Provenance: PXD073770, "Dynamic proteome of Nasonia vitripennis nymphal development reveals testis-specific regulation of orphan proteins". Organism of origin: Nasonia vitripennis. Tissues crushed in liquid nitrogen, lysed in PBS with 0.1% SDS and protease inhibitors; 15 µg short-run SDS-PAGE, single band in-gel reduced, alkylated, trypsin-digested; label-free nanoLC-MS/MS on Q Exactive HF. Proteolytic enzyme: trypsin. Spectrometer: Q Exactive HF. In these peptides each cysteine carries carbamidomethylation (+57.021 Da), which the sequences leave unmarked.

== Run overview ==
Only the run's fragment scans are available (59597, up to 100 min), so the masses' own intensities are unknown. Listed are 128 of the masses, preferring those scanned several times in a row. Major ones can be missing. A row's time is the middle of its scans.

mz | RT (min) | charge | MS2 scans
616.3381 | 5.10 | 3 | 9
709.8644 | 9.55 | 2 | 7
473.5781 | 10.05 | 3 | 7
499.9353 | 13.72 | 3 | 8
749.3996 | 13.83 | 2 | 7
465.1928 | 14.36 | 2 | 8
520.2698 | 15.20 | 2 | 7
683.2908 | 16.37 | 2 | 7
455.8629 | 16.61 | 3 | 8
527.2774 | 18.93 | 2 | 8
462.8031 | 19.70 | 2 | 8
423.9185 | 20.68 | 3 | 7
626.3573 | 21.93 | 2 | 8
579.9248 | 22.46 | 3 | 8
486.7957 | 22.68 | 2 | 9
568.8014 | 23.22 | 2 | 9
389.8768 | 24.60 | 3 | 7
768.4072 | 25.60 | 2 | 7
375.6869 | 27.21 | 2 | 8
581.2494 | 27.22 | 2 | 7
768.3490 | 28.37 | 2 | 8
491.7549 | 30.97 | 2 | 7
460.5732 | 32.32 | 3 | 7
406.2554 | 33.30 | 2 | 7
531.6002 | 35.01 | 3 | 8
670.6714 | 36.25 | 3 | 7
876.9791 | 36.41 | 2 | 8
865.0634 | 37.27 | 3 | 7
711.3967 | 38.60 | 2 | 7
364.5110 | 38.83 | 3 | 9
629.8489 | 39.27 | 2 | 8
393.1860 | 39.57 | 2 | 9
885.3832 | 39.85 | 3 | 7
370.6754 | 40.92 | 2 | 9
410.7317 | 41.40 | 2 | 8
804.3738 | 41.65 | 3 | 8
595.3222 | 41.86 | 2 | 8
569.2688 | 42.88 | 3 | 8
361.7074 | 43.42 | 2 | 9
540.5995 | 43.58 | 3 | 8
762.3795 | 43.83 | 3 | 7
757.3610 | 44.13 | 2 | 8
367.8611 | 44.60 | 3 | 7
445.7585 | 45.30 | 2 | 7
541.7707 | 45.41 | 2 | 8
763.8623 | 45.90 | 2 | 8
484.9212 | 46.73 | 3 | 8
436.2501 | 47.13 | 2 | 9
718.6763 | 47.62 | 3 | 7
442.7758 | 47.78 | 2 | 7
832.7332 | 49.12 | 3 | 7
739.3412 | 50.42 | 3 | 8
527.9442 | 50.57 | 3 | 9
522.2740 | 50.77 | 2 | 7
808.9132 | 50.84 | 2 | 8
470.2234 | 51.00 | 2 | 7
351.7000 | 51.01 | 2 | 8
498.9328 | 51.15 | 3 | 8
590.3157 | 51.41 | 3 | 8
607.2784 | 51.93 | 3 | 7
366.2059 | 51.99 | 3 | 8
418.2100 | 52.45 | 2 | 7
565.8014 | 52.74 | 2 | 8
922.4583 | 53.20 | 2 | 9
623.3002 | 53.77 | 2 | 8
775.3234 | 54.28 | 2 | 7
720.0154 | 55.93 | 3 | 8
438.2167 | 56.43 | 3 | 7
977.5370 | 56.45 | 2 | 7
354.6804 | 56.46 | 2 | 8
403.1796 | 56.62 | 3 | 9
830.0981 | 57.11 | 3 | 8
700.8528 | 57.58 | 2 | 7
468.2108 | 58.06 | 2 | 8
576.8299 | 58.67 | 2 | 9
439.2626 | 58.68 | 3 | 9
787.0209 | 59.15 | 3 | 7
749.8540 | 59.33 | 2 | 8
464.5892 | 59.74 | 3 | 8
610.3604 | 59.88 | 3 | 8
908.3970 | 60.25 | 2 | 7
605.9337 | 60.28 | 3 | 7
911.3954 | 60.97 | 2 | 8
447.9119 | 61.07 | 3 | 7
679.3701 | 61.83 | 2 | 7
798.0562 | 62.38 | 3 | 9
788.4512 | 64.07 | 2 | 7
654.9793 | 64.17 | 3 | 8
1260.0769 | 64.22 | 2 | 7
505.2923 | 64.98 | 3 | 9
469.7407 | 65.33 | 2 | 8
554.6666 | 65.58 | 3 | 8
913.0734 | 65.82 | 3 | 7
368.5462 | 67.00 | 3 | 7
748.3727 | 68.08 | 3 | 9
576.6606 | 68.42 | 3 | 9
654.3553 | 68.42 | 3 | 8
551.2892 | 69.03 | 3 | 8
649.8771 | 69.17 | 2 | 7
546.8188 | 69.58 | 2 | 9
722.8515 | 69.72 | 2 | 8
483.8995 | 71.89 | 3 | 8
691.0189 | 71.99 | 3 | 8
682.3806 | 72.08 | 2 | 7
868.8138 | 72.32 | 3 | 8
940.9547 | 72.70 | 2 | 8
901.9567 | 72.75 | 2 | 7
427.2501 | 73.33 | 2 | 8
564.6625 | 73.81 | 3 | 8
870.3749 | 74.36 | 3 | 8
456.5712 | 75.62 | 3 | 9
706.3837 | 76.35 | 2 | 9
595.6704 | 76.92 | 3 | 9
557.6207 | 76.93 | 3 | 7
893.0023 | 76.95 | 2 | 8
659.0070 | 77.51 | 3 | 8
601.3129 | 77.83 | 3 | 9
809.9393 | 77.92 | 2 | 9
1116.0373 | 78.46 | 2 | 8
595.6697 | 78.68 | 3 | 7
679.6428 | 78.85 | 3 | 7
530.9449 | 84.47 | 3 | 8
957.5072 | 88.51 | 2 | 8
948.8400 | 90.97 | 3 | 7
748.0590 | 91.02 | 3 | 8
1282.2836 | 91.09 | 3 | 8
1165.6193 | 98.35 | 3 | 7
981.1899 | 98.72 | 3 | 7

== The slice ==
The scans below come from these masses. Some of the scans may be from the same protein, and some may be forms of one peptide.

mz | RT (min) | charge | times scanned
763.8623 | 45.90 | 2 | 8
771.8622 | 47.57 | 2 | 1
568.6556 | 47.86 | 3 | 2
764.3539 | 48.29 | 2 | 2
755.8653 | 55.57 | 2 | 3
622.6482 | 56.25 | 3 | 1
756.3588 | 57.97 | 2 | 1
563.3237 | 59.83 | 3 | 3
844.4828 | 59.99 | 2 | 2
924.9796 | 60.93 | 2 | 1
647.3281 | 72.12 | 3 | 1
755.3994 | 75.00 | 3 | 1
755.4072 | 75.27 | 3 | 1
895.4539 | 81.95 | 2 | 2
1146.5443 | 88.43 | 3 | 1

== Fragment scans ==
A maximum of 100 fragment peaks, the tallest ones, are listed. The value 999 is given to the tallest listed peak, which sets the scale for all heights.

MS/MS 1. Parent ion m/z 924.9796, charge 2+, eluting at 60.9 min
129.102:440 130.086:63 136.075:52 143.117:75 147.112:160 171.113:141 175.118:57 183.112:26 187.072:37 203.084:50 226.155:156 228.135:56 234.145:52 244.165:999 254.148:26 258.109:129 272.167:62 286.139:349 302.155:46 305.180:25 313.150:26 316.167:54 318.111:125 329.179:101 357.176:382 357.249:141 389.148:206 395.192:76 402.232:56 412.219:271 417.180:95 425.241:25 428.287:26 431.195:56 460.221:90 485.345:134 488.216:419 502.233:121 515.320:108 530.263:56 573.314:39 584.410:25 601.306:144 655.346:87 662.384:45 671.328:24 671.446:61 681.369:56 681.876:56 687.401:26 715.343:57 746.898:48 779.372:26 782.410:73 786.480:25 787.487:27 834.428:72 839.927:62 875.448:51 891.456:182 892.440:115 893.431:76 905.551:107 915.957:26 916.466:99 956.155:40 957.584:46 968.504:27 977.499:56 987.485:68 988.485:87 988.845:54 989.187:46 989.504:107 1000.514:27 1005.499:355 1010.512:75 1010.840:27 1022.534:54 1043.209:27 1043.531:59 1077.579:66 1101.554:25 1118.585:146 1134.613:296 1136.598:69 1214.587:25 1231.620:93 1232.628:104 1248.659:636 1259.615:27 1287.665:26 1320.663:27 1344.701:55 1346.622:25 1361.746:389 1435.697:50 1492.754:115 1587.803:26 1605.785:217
Labelled peaks: 147.11 y1; 244.17 y2; 357.25 y3; 485.35 y4; 584.41 y5; 671.45 y6; 905.55 y8; 1077.58 y10; 1134.61 y11; 1248.66 y12; 1361.75 y13; 681.37 y13^2; 746.90 y14^2; 782.41 y15^2; 839.93 y16^2; 875.45 y17^2; 171.11 b2; 286.14 b3; 357.18 b4; 488.22 b5; 601.31 b6; 715.34 b7; 1605.79 b16; 129.10 y1-H2O; 130.09 y1-NH3; 226.16 y2-H2O; 1231.62 y12-NH3; 1344.70 y13-NH3; 1346.62 b14-H2O; 1587.80 b16-H2O; 143.12 a2; 329.18 a4; 460.22 a5; 915.96 precursor-H2O^2; 916.47 precursor-NH3^2; 187.07 internal AD; 203.08 internal AM; 228.14 internal IN; 258.11 internal ADA; 316.17 internal AMI; 318.11 internal DAM; 389.15 internal ADAM; 428.29 internal SVKI; 431.20 internal DAMI; 681.88 y13^2 13C; 1232.63 y12-NH3 13C
First choice: VADAMINGGDSFSVKIPK
Confidence in the match: secure

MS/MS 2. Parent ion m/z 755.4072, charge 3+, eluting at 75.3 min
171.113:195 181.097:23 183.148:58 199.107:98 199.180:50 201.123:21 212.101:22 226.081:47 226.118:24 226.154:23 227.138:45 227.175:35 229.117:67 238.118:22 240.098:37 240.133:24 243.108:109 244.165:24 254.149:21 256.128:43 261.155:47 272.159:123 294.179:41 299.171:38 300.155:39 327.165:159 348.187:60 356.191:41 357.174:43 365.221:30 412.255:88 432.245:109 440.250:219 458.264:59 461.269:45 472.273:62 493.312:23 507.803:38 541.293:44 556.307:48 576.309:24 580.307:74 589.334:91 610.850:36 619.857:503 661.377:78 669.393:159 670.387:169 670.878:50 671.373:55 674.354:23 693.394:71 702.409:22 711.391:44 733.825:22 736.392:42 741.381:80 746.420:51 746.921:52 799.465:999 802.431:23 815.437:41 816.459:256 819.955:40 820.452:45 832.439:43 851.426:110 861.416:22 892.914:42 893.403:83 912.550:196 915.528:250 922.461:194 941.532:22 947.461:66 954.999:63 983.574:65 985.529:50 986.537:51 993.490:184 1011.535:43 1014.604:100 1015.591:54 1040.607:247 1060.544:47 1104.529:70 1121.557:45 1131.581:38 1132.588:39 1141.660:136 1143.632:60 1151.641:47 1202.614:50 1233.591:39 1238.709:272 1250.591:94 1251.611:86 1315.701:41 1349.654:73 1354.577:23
Labelled peaks: 294.18 y2; 365.22 y3; 493.31 y4; 736.39 y6; 851.43 y7; 922.46 y8; 993.49 y9; 1121.56 y10; 1250.59 y11; 1349.65 y12; 556.31 b5; 669.39 b6; 816.46 b7; 915.53 b8; 458.26 b8^2; 1014.60 b9; 507.80 b9^2; 1143.63 b10; 348.19 y3-NH3; 1104.53 y10-NH3; 1233.59 y11-NH3; 240.13 b2-NH3; 300.16 internal ADI; 357.17 internal VEQ
First choice: KQADIIFVVEQAADNEKAFK
Confidence in the match: probable

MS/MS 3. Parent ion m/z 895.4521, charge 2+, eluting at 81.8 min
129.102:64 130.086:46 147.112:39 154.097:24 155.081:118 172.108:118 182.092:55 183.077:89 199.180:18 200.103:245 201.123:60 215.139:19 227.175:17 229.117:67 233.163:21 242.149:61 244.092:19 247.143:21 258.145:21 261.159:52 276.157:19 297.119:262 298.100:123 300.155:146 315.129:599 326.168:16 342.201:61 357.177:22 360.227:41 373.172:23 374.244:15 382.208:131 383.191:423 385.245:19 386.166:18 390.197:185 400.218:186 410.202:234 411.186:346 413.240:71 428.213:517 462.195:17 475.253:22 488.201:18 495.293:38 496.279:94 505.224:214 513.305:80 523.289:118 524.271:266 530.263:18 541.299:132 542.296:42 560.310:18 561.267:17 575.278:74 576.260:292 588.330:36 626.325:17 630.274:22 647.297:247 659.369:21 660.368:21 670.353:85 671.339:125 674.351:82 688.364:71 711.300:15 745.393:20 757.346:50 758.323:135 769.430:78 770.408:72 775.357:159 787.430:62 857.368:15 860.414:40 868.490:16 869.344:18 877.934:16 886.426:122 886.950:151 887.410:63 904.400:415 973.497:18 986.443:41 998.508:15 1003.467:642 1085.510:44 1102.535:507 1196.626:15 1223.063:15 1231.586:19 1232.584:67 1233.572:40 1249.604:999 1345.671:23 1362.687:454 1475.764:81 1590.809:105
Labelled peaks: 147.11 y1; 276.16 y2; 390.20 y3; 505.22 y4; 576.26 y5; 647.30 y6; 775.36 y7; 904.40 y8; 1003.47 y9; 1102.54 y10; 1249.60 y11; 1362.69 y12; 1475.76 y13; 1590.81 y14; 200.10 b2; 315.13 b3; 428.21 b4; 541.30 b5; 688.36 b6; 787.43 b7; 129.10 y1-H2O; 130.09 y1-NH3; 258.15 y2-H2O; 373.17 y3-NH3; 488.20 y4-NH3; 630.27 y6-NH3; 757.35 y7-H2O; 758.32 y7-NH3; 986.44 y9-NH3; 1085.51 y10-NH3; 1231.59 y11-H2O; 1232.58 y11-NH3; 1345.67 y12-NH3; 182.09 b2-H2O; 183.08 b2-NH3; 297.12 b3-H2O; 298.10 b3-NH3; 410.20 b4-H2O; 411.19 b4-NH3; 523.29 b5-H2O; 524.27 b5-NH3; 670.35 b6-H2O; 671.34 b6-NH3; 769.43 b7-H2O; 770.41 b7-NH3; 868.49 b8-H2O; 1196.63 b11-H2O; 172.11 a2; 400.22 a4; 513.31 a5; 660.37 a6; 199.18 internal II-CO; 201.12 internal DI-CO; 227.18 internal II; 229.12 internal DI; 233.16 internal IF-CO; 244.09 internal NE; 247.14 internal FV; 261.16 internal IF; 300.16 internal ADI; 342.20 internal DII; 357.18 internal VEQ; 360.23 internal IFV; 374.24 internal IIF; 386.17 internal QAAD; 413.24 internal ADII; 475.25 internal FVVE
First choice: QADIIFVVEQAADNEK
Confidence in the match: secure

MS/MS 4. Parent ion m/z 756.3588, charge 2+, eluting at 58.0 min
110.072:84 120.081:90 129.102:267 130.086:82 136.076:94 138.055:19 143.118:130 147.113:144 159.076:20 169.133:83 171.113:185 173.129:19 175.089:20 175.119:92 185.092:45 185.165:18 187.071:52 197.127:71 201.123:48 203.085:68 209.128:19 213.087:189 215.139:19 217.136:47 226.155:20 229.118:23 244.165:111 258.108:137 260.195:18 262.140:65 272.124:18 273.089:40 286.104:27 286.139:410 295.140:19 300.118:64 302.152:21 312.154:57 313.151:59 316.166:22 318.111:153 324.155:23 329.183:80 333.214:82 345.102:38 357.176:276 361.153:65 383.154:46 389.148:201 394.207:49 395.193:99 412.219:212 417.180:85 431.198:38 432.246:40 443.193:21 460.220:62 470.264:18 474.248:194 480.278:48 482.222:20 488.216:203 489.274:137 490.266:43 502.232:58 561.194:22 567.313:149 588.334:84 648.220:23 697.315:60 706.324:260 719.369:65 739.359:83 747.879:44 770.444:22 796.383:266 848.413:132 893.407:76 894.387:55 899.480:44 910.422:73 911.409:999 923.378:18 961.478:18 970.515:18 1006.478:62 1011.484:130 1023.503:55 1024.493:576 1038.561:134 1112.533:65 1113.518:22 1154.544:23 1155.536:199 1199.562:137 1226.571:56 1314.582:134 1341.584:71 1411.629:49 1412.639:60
Compared with scan 1, the neutral mass is about 337.24 Da lighter. The peaks in common include that scan's b2, b3, b4, b5 and y1. Moved by the same mass: that scan's y12 to 911.41 (y9 here), y13 to 1024.49 (y10 here).
Labelled peaks: 147.11 y1; 333.21 y3; 480.28 y4; 567.31 y5; 739.36 y7; 796.38 y8; 911.41 y9; 1024.49 y10; 1155.54 y11; 1226.57 y12; 1412.64 y14; 171.11 b2; 286.14 b3; 357.18 b4; 488.22 b5; 129.10 y1-H2O; 130.09 y1-NH3; 893.41 y9-H2O; 894.39 y9-NH3; 1006.48 y10-H2O; 143.12 a2; 329.18 a4; 460.22 a5; 159.08 internal AD-CO; 175.09 internal AM-CO; 187.07 internal AD; 201.12 internal IN[+0.9840]-CO; 203.09 internal AM; 229.12 internal IN[+0.9840]; 258.11 internal ADA; 316.17 internal AMI; 318.11 internal DAM; 345.10 internal N[+0.9840]GGD; 389.15 internal ADAM; 417.18 internal MIN[+0.9840]G; 431.20 internal DAMI; 120.08 immonium F
First choice: VADAMIN[+0.9840]GGDSFSVK
Confidence in the match: secure

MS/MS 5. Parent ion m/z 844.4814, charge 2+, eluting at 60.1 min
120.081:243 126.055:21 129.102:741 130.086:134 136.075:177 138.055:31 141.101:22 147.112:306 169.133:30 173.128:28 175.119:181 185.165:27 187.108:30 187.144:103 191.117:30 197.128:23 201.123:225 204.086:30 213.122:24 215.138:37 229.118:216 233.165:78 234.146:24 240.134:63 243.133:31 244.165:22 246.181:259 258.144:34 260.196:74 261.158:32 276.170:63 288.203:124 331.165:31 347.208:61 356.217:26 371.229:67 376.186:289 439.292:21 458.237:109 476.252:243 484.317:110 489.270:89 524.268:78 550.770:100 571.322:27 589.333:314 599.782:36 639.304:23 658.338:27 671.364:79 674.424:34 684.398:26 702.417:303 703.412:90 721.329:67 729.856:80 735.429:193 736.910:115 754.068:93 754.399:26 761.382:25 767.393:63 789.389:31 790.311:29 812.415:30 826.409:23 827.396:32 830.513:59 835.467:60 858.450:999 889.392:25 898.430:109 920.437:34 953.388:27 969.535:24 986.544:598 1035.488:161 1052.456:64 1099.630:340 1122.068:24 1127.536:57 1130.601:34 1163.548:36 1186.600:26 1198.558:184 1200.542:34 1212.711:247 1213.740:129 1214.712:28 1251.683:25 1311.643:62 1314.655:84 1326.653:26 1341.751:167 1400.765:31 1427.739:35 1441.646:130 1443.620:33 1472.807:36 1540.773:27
Labelled peaks: 175.12 y1; 288.20 y2; 858.45 y7; 986.54 y8; 1099.63 y9; 1212.71 y10; 1341.75 y11; 735.43 y12^2; 347.21 b3; 476.25 b4; 589.33 b5; 702.42 b6; 830.51 b7; 1400.77 b12; 458.24 b4-H2O; 571.32 b5-H2O; 191.12 a2; 674.42 a6; 169.13 internal PV-CO; 197.13 internal PV; 215.14 internal EL-CO; 240.13 internal KE-H2O; 243.13 internal EL; 258.14 internal KE; 276.17 internal FK; 356.22 internal ELI; 371.23 internal KEL; 120.08 immonium F
First choice: AFKELIKPVMNELR
Confidence in the match: secure

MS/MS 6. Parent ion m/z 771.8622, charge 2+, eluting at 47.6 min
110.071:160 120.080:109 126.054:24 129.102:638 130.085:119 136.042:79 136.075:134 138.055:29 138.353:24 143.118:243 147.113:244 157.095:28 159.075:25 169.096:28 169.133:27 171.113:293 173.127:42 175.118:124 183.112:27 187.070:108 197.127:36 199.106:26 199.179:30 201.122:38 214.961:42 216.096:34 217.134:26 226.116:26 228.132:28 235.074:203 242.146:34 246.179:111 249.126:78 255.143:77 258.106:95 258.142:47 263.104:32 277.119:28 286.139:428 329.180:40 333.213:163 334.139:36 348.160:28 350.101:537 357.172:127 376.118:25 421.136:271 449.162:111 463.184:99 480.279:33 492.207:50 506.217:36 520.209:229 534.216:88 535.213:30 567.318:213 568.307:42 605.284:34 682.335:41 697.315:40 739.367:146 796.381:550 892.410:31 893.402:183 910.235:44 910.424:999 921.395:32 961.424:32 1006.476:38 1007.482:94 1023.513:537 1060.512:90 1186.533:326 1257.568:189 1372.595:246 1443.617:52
Compared with scan 4, the neutral mass is about 31.01 Da heavier. Shared peaks include that scan's b3, b4, y1, y3, y4, y5, y7 and y8. Shifted by that mass: that scan's y11 to 1186.53, y12 to 1257.57, y14 to 1443.62.
Labelled peaks: 147.11 y1; 246.18 y2; 333.21 y3; 480.28 y4; 567.32 y5; 682.34 y6; 739.37 y7; 796.38 y8; 910.42 y9; 1023.51 y10; 1186.53 y11; 1257.57 y12; 1372.60 y13; 1443.62 y14; 171.11 b2; 286.14 b3; 357.17 b4; 520.21 b5; 129.10 y1-H2O; 130.09 y1-NH3; 892.41 y9-H2O; 893.40 y9-NH3; 1006.48 y10-NH3; 143.12 a2; 258.14 a3; 329.18 a4; 492.21 a5; 159.08 internal AD-CO; 187.07 internal AD; 228.13 internal IN; 235.07 internal AM[+31.9898]; 249.13 internal M[+31.9898]I-CO; 258.11 internal ADA; 277.12 internal M[+31.9898]I; 348.16 internal AM[+31.9898]I; 350.10 internal DAM[+31.9898]; 421.14 internal ADAM[+31.9898]; 463.18 internal DAM[+31.9898]I; 120.08 immonium F
First choice: VADAM[+31.9898]INGGDSFSVK
Confidence in the match: probable

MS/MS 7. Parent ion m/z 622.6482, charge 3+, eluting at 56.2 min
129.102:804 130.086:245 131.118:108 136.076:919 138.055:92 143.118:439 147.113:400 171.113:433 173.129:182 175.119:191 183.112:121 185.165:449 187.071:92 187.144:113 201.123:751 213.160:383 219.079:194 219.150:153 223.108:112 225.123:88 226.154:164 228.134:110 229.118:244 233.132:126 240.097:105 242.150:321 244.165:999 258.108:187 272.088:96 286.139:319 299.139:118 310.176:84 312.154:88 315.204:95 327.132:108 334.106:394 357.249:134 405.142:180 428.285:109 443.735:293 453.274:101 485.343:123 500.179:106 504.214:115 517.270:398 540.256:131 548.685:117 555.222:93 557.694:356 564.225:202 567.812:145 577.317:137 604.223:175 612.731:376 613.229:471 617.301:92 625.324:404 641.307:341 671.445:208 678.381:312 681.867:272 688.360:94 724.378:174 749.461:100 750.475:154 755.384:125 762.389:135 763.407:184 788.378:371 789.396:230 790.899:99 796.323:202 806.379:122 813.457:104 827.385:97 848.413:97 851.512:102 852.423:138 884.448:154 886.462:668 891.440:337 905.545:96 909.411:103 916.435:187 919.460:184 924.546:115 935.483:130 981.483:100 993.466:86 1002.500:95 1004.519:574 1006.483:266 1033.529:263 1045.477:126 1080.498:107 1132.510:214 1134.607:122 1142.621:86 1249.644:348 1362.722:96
Compared with scan 1, the neutral mass is about 16.98 Da heavier. The peaks in common include that scan's b3, y1, y2, y3, y4, y6, y8 and y11. Shifted by that mass, divided by the ion's charge: scan 1's y14^2 to 755.38, y15^2 to 790.90, y16^2 to 848.41.
Labelled peaks: 147.11 y1; 244.17 y2; 357.25 y3; 485.34 y4; 671.45 y6; 905.55 y8; 453.27 y8^2; 1134.61 y11; 567.81 y11^2; 1249.64 y12; 625.32 y12^2; 1362.72 y13; 681.87 y13^2; 755.38 y14^2; 790.90 y15^2; 848.41 y16^2; 171.11 b2; 286.14 b3; 504.21 b5; 617.30 b6; 129.10 y1-H2O; 130.09 y1-NH3; 226.15 y2-H2O; 143.12 a2; 258.11 internal ADA; 315.20 internal SVK; 334.11 internal DAM[+15.9949]; 405.14 internal ADAM[+15.9949]; 428.29 internal SVKI
First choice: VADAM[+15.9949]IN[+0.9840]GGDSFSVKIPK
Confidence in the match: secure

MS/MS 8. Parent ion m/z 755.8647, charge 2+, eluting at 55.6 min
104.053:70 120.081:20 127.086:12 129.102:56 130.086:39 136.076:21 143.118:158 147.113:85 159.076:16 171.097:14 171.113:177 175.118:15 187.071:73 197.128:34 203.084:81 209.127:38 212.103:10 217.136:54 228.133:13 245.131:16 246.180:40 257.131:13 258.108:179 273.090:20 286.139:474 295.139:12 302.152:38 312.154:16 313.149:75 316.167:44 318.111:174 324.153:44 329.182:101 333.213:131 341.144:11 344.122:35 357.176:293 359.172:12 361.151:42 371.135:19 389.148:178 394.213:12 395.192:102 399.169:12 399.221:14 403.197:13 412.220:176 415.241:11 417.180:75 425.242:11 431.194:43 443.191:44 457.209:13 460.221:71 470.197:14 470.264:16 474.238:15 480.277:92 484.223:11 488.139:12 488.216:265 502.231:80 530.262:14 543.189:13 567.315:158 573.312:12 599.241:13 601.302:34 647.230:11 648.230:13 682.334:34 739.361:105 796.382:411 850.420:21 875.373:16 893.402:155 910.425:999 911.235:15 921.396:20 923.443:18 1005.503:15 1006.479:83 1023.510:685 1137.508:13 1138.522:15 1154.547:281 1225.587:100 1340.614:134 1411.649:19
Against scan 4, this peptide measures about 0.99 Da lighter. Shared peaks include that scan's b4, b5, y1, y3, y4, y5, y7 and y8. Shifted by that mass: that scan's y9 to 910.43, y10 to 1023.51, y11 to 1154.55, y12 to 1225.59, y14 to 1411.65.
Labelled peaks: 147.11 y1; 246.18 y2; 333.21 y3; 480.28 y4; 567.32 y5; 682.33 y6; 739.36 y7; 796.38 y8; 910.43 y9; 1023.51 y10; 1154.55 y11; 1225.59 y12; 1340.61 y13; 1411.65 y14; 171.11 b2; 286.14 b3; 357.18 b4; 488.22 b5; 601.30 b6; 129.10 y1-H2O; 130.09 y1-NH3; 893.40 y9-NH3; 1005.50 y10-H2O; 1006.48 y10-NH3; 143.12 a2; 329.18 a4; 460.22 a5; 159.08 internal AD-CO; 187.07 internal AD; 203.08 internal AM; 217.14 internal MI-CO; 228.13 internal IN; 245.13 internal MI; 258.11 internal ADA; 316.17 internal AMI; 318.11 internal DAM; 344.12 internal NGGD; 359.17 internal MIN; 389.15 internal ADAM; 431.19 internal DAMI; 104.05 immonium M; 120.08 immonium F
First choice: VADAMINGGDSFSVK
Confidence in the match: secure

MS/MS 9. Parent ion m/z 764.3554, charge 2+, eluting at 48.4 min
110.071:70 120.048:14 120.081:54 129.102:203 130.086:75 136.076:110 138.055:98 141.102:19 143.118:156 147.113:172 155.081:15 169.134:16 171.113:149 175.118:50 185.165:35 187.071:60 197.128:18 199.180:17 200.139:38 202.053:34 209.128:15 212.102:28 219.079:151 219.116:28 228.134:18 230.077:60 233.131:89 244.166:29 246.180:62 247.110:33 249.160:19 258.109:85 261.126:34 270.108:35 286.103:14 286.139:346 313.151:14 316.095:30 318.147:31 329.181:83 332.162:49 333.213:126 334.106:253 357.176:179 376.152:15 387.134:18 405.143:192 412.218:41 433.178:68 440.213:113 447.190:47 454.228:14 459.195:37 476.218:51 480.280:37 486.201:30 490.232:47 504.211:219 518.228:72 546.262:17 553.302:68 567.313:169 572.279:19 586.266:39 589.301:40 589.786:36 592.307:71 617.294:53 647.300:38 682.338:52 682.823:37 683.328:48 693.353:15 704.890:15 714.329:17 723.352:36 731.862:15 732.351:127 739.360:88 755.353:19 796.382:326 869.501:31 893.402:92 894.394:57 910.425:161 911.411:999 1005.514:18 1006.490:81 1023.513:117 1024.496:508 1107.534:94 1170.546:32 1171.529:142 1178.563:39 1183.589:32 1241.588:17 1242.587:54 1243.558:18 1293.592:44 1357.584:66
Compared with scan 4, this peptide measures about 15.99 Da heavier. Shared peaks include that scan's y1, y3, y4, y5, y7, y8, y9 and y10. Shifted by that mass: scan 4's b5 to 504.21, y11 to 1171.53.
Labelled peaks: 147.11 y1; 246.18 y2; 333.21 y3; 480.28 y4; 567.31 y5; 682.34 y6; 739.36 y7; 796.38 y8; 911.41 y9; 1024.50 y10; 1171.53 y11; 586.27 y11^2; 1357.58 y13; 171.11 b2; 286.14 b3; 357.18 b4; 504.21 b5; 617.29 b6; 129.10 y1-H2O; 130.09 y1-NH3; 893.40 y9-H2O; 1006.49 y10-H2O; 1107.53 y11-CH4SO; 1178.56 y12-CH4SO; 1293.59 y13-CH4SO; 440.21 b5-CH4SO; 486.20 b5-H2O; 143.12 a2; 329.18 a4; 476.22 a5; 589.30 a6; 732.35 precursor-CH4SO^2; 755.35 precursor-H2O^2; 187.07 internal AD; 219.08 internal AM[+15.9949]; 230.08 internal N[+0.9840]GG; 233.13 internal M[+15.9949]I-CO; 258.11 internal ADA; 261.13 internal M[+15.9949]I; 332.16 internal AM[+15.9949]I; 334.11 internal DAM[+15.9949]; 376.15 internal M[+15.9949]IN[+0.9840]; 405.14 internal ADAM[+15.9949]; 447.19 internal DAM[+15.9949]I; 120.08 immonium F
First choice: VADAM[+15.9949]IN[+0.9840]GGDSFSVK
Confidence in the match: secure

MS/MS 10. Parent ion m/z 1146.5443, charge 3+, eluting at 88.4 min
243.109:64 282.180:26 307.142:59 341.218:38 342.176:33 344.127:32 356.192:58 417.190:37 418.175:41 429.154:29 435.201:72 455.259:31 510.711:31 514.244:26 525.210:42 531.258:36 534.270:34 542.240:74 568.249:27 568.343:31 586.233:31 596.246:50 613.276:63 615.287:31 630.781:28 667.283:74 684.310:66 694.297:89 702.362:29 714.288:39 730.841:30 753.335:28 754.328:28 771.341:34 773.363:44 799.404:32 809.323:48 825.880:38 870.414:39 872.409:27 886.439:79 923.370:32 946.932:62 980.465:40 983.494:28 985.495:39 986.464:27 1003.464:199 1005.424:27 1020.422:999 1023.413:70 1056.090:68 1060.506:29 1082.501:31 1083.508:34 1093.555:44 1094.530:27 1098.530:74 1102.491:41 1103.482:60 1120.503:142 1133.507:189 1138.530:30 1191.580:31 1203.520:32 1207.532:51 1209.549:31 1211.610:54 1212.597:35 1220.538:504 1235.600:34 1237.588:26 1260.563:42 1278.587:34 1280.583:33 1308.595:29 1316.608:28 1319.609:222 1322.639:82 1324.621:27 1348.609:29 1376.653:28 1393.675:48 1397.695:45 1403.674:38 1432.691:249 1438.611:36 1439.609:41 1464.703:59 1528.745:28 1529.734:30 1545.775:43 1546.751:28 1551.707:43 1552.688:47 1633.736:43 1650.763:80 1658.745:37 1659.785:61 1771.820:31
Labelled peaks: 307.14 y2; 435.20 y3; 534.27 y4; 694.30 y5; 809.32 y6; 923.37 y7; 1020.42 y8; 510.71 y8^2; 1133.51 y9; 1220.54 y10; 1319.61 y11; 1432.69 y12; 1545.78 y13; 429.15 b4; 542.24 b5; 613.28 b6; 684.31 b7; 771.34 b8; 1120.50 b11; 1207.53 b12; 1278.59 b13; 1438.61 b14; 1551.71 b15; 1650.76 b16; 417.19 y3-H2O; 418.18 y3-NH3; 1203.52 y10-NH3; 1528.75 y13-NH3; 525.21 b5-NH3; 596.25 b6-NH3; 667.28 b7-NH3; 753.34 b8-H2O; 754.33 b8-NH3; 1102.49 b11-H2O; 1103.48 b11-NH3; 1260.56 b13-H2O; 1633.74 b16-NH3; 514.24 a5; 243.11 internal QN; 341.22 internal LVQ; 342.18 internal VQN; 356.19 internal QNI; 455.26 internal LVQN; 714.29 internal PNDCVQ; 1439.61 b14 13C
First choice: NGPCIAASSYVSACLVQNILVSLPNDCVQCK
Confidence in the match: secure

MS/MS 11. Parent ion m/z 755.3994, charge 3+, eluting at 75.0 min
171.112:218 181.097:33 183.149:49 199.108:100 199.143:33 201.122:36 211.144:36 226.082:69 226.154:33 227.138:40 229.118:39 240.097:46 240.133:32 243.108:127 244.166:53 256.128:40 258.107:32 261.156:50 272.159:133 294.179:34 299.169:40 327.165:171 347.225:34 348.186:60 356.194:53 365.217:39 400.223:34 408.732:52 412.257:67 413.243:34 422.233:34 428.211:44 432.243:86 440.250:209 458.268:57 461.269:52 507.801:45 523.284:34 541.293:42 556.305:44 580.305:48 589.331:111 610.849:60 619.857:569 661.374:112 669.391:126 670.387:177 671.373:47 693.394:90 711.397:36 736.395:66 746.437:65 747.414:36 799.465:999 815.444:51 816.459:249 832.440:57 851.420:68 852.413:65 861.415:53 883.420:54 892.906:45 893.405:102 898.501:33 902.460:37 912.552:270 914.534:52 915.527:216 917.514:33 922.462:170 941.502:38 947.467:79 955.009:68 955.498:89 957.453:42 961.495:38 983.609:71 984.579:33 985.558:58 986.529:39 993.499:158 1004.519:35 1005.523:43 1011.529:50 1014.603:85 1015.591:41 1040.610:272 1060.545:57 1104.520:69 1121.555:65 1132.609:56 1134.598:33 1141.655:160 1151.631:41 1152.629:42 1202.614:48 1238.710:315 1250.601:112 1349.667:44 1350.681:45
The same precursor as scan 2 and at about the same time. The peaks in common include scan 2's y3, y6, y7, y8, y9, y10, y11 and y12.
Labelled peaks: 294.18 y2; 365.22 y3; 736.40 y6; 851.42 y7; 922.46 y8; 993.50 y9; 1121.56 y10; 1250.60 y11; 1349.67 y12; 1004.52 y18^2; 556.31 b5; 669.39 b6; 816.46 b7; 408.73 b7^2; 915.53 b8; 458.27 b8^2; 1014.60 b9; 507.80 b9^2; 348.19 y3-NH3; 1104.52 y10-NH3; 240.13 b2-NH3; 400.22 b7-NH3^2; 898.50 b8-NH3; 258.11 internal AAD; 428.21 internal QADI; 1350.68 y12 13C
First choice: KQADIIFVVEQAADNEKAFK
Confidence in the match: secure

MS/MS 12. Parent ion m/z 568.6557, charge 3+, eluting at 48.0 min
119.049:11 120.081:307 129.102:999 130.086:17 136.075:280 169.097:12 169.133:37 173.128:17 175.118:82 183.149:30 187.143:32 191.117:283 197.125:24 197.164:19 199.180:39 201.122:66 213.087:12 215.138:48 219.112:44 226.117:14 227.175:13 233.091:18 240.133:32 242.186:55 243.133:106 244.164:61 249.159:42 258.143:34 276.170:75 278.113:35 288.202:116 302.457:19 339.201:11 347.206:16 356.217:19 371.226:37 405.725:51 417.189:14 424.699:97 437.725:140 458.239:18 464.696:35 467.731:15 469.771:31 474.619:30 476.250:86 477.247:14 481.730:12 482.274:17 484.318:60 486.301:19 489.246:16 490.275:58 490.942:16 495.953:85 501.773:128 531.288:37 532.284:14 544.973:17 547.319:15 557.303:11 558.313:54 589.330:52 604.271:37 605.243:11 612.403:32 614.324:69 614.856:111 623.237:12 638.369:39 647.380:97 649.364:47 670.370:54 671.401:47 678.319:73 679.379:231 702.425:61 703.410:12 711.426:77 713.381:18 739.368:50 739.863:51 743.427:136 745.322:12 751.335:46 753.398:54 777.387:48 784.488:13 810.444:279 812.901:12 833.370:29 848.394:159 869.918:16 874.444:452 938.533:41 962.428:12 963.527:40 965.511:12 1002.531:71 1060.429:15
Against scan 5, the neutral mass is about 16.00 Da heavier. Shared peaks include that scan's b3, b4, b5, b6, y1 and y2. Moved by the same mass, divided by the ion's charge: that scan's y7 to 874.44, y8 to 1002.53, y12^2 to 743.43.
Labelled peaks: 175.12 y1; 288.20 y2; 531.29 y4; 678.32 y5; 777.39 y6; 874.44 y7; 437.73 y7^2; 1002.53 y8; 501.77 y8^2; 558.31 y9^2; 614.86 y10^2; 679.38 y11^2; 743.43 y12^2; 495.95 y12^3; 544.97 y13^3; 219.11 b2; 347.21 b3; 476.25 b4; 589.33 b5; 702.43 b6; 614.32 y5-CH4SO; 810.44 y7-CH4SO; 405.73 y7-CH4SO^2; 938.53 y8-CH4SO; 469.77 y8-CH4SO^2; 647.38 y11-CH4SO^2; 670.37 y11-H2O^2; 711.43 y12-CH4SO^2; 458.24 b4-H2O; 191.12 a2; 547.32 precursor-CH4SO^3; 356.22 internal ELI; 371.23 internal KEL; 120.08 immonium F
First choice: AFKELIKPVM[+15.9949]NELR
Confidence in the match: secure

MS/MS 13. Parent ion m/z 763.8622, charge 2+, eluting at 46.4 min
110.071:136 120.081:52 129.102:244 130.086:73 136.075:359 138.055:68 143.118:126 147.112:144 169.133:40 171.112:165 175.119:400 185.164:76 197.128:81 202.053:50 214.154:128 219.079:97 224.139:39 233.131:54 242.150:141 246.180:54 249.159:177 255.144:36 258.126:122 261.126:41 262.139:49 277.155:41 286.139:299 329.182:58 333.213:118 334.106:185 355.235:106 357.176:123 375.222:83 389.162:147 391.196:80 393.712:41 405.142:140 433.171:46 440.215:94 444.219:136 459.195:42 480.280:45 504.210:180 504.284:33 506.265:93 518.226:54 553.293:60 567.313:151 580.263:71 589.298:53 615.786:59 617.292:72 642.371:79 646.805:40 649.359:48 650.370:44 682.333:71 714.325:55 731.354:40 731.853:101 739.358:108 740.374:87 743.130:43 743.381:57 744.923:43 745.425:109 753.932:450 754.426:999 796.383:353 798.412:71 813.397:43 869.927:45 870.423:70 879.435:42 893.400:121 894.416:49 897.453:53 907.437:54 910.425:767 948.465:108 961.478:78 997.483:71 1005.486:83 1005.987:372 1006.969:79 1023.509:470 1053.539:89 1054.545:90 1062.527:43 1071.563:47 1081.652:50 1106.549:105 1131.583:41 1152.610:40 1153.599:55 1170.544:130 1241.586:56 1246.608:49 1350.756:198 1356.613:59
Compared with scan 9, the neutral mass is about 0.99 Da lighter. The peaks in common include that scan's y1, y2, y3, y4, y5, y6, y7 and y8. Shifted by that mass: that scan's y9 to 910.43, y10 to 1023.51, y11 to 1170.54, y13 to 1356.61.
Labelled peaks: 147.11 y1; 246.18 y2; 333.21 y3; 480.28 y4; 567.31 y5; 682.33 y6; 739.36 y7; 796.38 y8; 910.43 y9; 1023.51 y10; 1170.54 y11; 1241.59 y12; 1356.61 y13; 714.33 y14^2; 171.11 b2; 286.14 b3; 357.18 b4; 504.21 b5; 617.29 b6; 129.10 y1-H2O; 130.09 y1-NH3; 893.40 y9-NH3; 1106.55 y11-CH4SO; 440.22 b5-CH4SO; 553.29 b6-CH4SO; 143.12 a2; 329.18 a4; 589.30 a6; 334.11 internal DAM[+15.9949]; 405.14 internal ADAM[+15.9949]; 120.08 immonium F
First choice: VADAM[+15.9949]INGGDSFSVK
Confidence in the match: secure

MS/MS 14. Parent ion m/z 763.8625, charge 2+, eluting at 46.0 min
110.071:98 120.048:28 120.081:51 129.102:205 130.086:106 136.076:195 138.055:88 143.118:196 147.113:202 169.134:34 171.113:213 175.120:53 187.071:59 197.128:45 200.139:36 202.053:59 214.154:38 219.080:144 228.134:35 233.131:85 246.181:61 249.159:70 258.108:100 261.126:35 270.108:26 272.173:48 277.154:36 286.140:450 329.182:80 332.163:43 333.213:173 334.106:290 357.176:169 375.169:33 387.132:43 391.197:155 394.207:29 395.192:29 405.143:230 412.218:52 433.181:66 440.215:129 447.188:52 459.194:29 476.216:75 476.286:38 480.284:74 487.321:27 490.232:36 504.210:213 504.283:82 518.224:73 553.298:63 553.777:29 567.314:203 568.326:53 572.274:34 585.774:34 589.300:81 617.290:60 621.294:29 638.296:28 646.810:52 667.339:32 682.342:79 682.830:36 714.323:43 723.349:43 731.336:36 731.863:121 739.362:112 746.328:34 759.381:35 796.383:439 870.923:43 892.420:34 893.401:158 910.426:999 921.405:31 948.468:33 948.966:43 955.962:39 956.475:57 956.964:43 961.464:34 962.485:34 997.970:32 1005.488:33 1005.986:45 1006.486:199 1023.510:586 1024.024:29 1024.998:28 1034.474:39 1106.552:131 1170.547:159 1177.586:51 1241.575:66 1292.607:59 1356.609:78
The same precursor as scan 13 and at about the same time. Shared peaks include that scan's y7, y8, y9, y10, y11, y12, y13 and y14^2.
Labelled peaks: 147.11 y1; 246.18 y2; 333.21 y3; 480.28 y4; 567.31 y5; 682.34 y6; 739.36 y7; 796.38 y8; 910.43 y9; 1023.51 y10; 1170.55 y11; 585.77 y11^2; 1241.58 y12; 621.29 y12^2; 1356.61 y13; 714.32 y14^2; 171.11 b2; 286.14 b3; 357.18 b4; 504.21 b5; 617.29 b6; 731.34 b7; 129.10 y1-H2O; 130.09 y1-NH3; 892.42 y9-H2O; 893.40 y9-NH3; 1006.49 y10-NH3; 1106.55 y11-CH4SO; 553.78 y11-CH4SO^2; 1177.59 y12-CH4SO; 1292.61 y13-CH4SO; 440.22 b5-CH4SO; 553.30 b6-CH4SO; 667.34 b7-CH4SO; 143.12 a2; 329.18 a4; 476.22 a5; 589.30 a6; 731.86 precursor-CH4SO^2; 187.07 internal AD; 200.14 internal IN-CO; 219.08 internal AM[+15.9949]; 228.13 internal IN; 233.13 internal M[+15.9949]I-CO; 258.11 internal ADA; 261.13 internal M[+15.9949]I; 332.16 internal AM[+15.9949]I; 334.11 internal DAM[+15.9949]; 375.17 internal M[+15.9949]IN; 405.14 internal ADAM[+15.9949]; 447.19 internal DAM[+15.9949]I; 120.08 immonium F
First choice: VADAM[+15.9949]INGGDSFSVK
Confidence in the match: secure

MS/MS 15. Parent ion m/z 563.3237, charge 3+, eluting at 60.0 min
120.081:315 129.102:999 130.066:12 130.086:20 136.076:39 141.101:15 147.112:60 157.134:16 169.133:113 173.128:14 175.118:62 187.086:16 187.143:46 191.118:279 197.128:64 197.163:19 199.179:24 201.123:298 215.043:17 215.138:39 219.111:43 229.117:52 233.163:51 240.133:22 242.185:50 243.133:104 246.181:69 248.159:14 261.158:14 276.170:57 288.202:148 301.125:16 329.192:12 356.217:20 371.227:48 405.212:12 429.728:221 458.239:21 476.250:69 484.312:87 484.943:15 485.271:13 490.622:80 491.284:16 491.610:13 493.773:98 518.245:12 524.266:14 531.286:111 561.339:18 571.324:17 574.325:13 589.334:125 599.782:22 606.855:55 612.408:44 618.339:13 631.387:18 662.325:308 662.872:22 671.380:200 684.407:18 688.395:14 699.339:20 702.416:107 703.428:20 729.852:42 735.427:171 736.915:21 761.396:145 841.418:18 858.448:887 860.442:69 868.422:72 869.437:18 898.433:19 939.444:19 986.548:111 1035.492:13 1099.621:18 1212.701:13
Same neutral mass as scan 5, in a different charge state and at about the same time. Shared peaks include that scan's b6, y1, y2, y7, y8, y9, y10 and y12^2.
Labelled peaks: 175.12 y1; 288.20 y2; 531.29 y4; 662.33 y5; 761.40 y6; 858.45 y7; 429.73 y7^2; 986.55 y8; 493.77 y8^2; 1099.62 y9; 1212.70 y10; 606.86 y10^2; 671.38 y11^2; 735.43 y12^2; 490.62 y12^3; 219.11 b2; 476.25 b4; 589.33 b5; 702.42 b6; 841.42 y7-NH3; 662.87 y11-NH3^2; 329.19 b3-H2O; 458.24 b4-H2O; 571.32 b5-H2O; 684.41 b6-H2O; 191.12 a2; 561.34 a5; 169.13 internal PV-CO; 197.13 internal PV; 215.14 internal EL-CO; 242.19 internal IK; 243.13 internal EL; 276.17 internal FK; 356.22 internal ELI; 371.23 internal KEL; 405.21 internal FKE; 484.31 internal KELI; 120.08 immonium F
First choice: AFKELIKPVMNELR
Confidence in the match: secure

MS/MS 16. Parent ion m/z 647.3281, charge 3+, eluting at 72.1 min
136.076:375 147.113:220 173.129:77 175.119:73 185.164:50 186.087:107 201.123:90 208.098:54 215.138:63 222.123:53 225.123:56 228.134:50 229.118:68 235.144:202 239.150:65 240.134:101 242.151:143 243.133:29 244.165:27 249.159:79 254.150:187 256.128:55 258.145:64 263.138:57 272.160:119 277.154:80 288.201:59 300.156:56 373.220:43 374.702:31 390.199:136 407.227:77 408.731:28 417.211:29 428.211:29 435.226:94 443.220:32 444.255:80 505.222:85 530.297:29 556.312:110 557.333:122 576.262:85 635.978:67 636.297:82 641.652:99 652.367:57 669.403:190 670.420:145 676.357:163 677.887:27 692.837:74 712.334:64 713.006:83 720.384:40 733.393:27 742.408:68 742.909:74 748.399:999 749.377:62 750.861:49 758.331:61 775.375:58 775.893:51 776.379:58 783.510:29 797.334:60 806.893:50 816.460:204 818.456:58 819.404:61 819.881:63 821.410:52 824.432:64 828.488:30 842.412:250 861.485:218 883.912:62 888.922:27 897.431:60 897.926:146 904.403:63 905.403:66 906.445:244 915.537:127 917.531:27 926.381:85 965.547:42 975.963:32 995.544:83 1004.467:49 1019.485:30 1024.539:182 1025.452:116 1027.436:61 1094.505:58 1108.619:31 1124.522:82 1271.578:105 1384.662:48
Relative to scan 3, the neutral mass is about 150.07 Da heavier. Recurring here: scan 3's y1, y3, y4 and y5.
Labelled peaks: 147.11 y1; 390.20 y3; 505.22 y4; 576.26 y5; 926.38 y8; 1025.45 y9; 1124.52 y10; 1271.58 y11; 636.30 y11^2; 1384.66 y12; 692.84 y12^2; 749.38 y13^2; 806.89 y14^2; 842.41 y15^2; 906.45 y16^2; 443.22 b4; 556.31 b5; 669.40 b6; 816.46 b7; 408.73 b7^2; 915.54 b8; 775.89 b14^2; 897.43 b16^2; 258.15 y2-H2O; 758.33 y7-NH3; 897.93 y16-NH3^2; 239.15 b2-H2O; 240.13 b2-NH3; 652.37 b6-NH3; 888.92 b16-NH3^2; 641.65 precursor-NH3^3; 300.16 internal ADI; 428.21 internal QADI
First choice: KQADIIFVVEQAADNEK + a sodium ion in place of a proton (+21.982 Da) (site open)
Confidence in the match: probable

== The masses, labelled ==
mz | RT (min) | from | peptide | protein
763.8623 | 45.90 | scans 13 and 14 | VADAM[+15.9949]INGGDSFSVK | Apolipophorins (A0A7M7G5E8)
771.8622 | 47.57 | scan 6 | VADAM[+31.9898]INGGDSFSVK | Apolipophorins (A0A7M7G5E8)
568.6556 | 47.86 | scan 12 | AFKELIKPVM[+15.9949]NELR | Apolipophorins (A0A7M7G5E8)
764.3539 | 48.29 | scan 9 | VADAM[+15.9949]IN[+0.9840]GGDSFSVK | Apolipophorins (A0A7M7G5E8)
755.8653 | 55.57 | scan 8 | VADAMINGGDSFSVK | Apolipophorins (A0A7M7G5E8)
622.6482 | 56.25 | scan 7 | VADAM[+15.9949]IN[+0.9840]GGDSFSVKIPK | Apolipophorins (A0A7M7G5E8)
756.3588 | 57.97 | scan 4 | VADAMIN[+0.9840]GGDSFSVK | Apolipophorins (A0A7M7G5E8)
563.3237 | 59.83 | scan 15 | AFKELIKPVMNELR | Apolipophorins (A0A7M7G5E8)
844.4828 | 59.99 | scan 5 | AFKELIKPVMNELR | Apolipophorins (A0A7M7G5E8)
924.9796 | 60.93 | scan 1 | VADAMINGGDSFSVKIPK | Apolipophorins (A0A7M7G5E8)
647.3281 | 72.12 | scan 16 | KQADIIFVVEQAADNEK with a sodium ion in place of a proton (+21.982 Da) (unlocalised) | Apolipophorins (A0A7M7G5E8)
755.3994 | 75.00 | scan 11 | KQADIIFVVEQAADNEKAFK | Apolipophorins (A0A7M7G5E8)
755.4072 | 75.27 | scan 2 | KQADIIFVVEQAADNEKAFK | Apolipophorins (A0A7M7G5E8)
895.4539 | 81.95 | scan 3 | QADIIFVVEQAADNEK | Apolipophorins (A0A7M7G5E8)
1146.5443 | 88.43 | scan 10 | NGPCIAASSYVSACLVQNILVSLPNDCVQCK | Apolipophorins (A0A7M7G5E8)

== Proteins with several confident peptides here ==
- Scans 1, 2, 3, 4, 5, 6, 7, 8, 9, 10, 11, 12, 13, 14, 15 and 16: 7 peptides of Apolipophorins (100120378, A0A7M7G5E8). These scans cover residues 3027-3106 of its 3385 residues.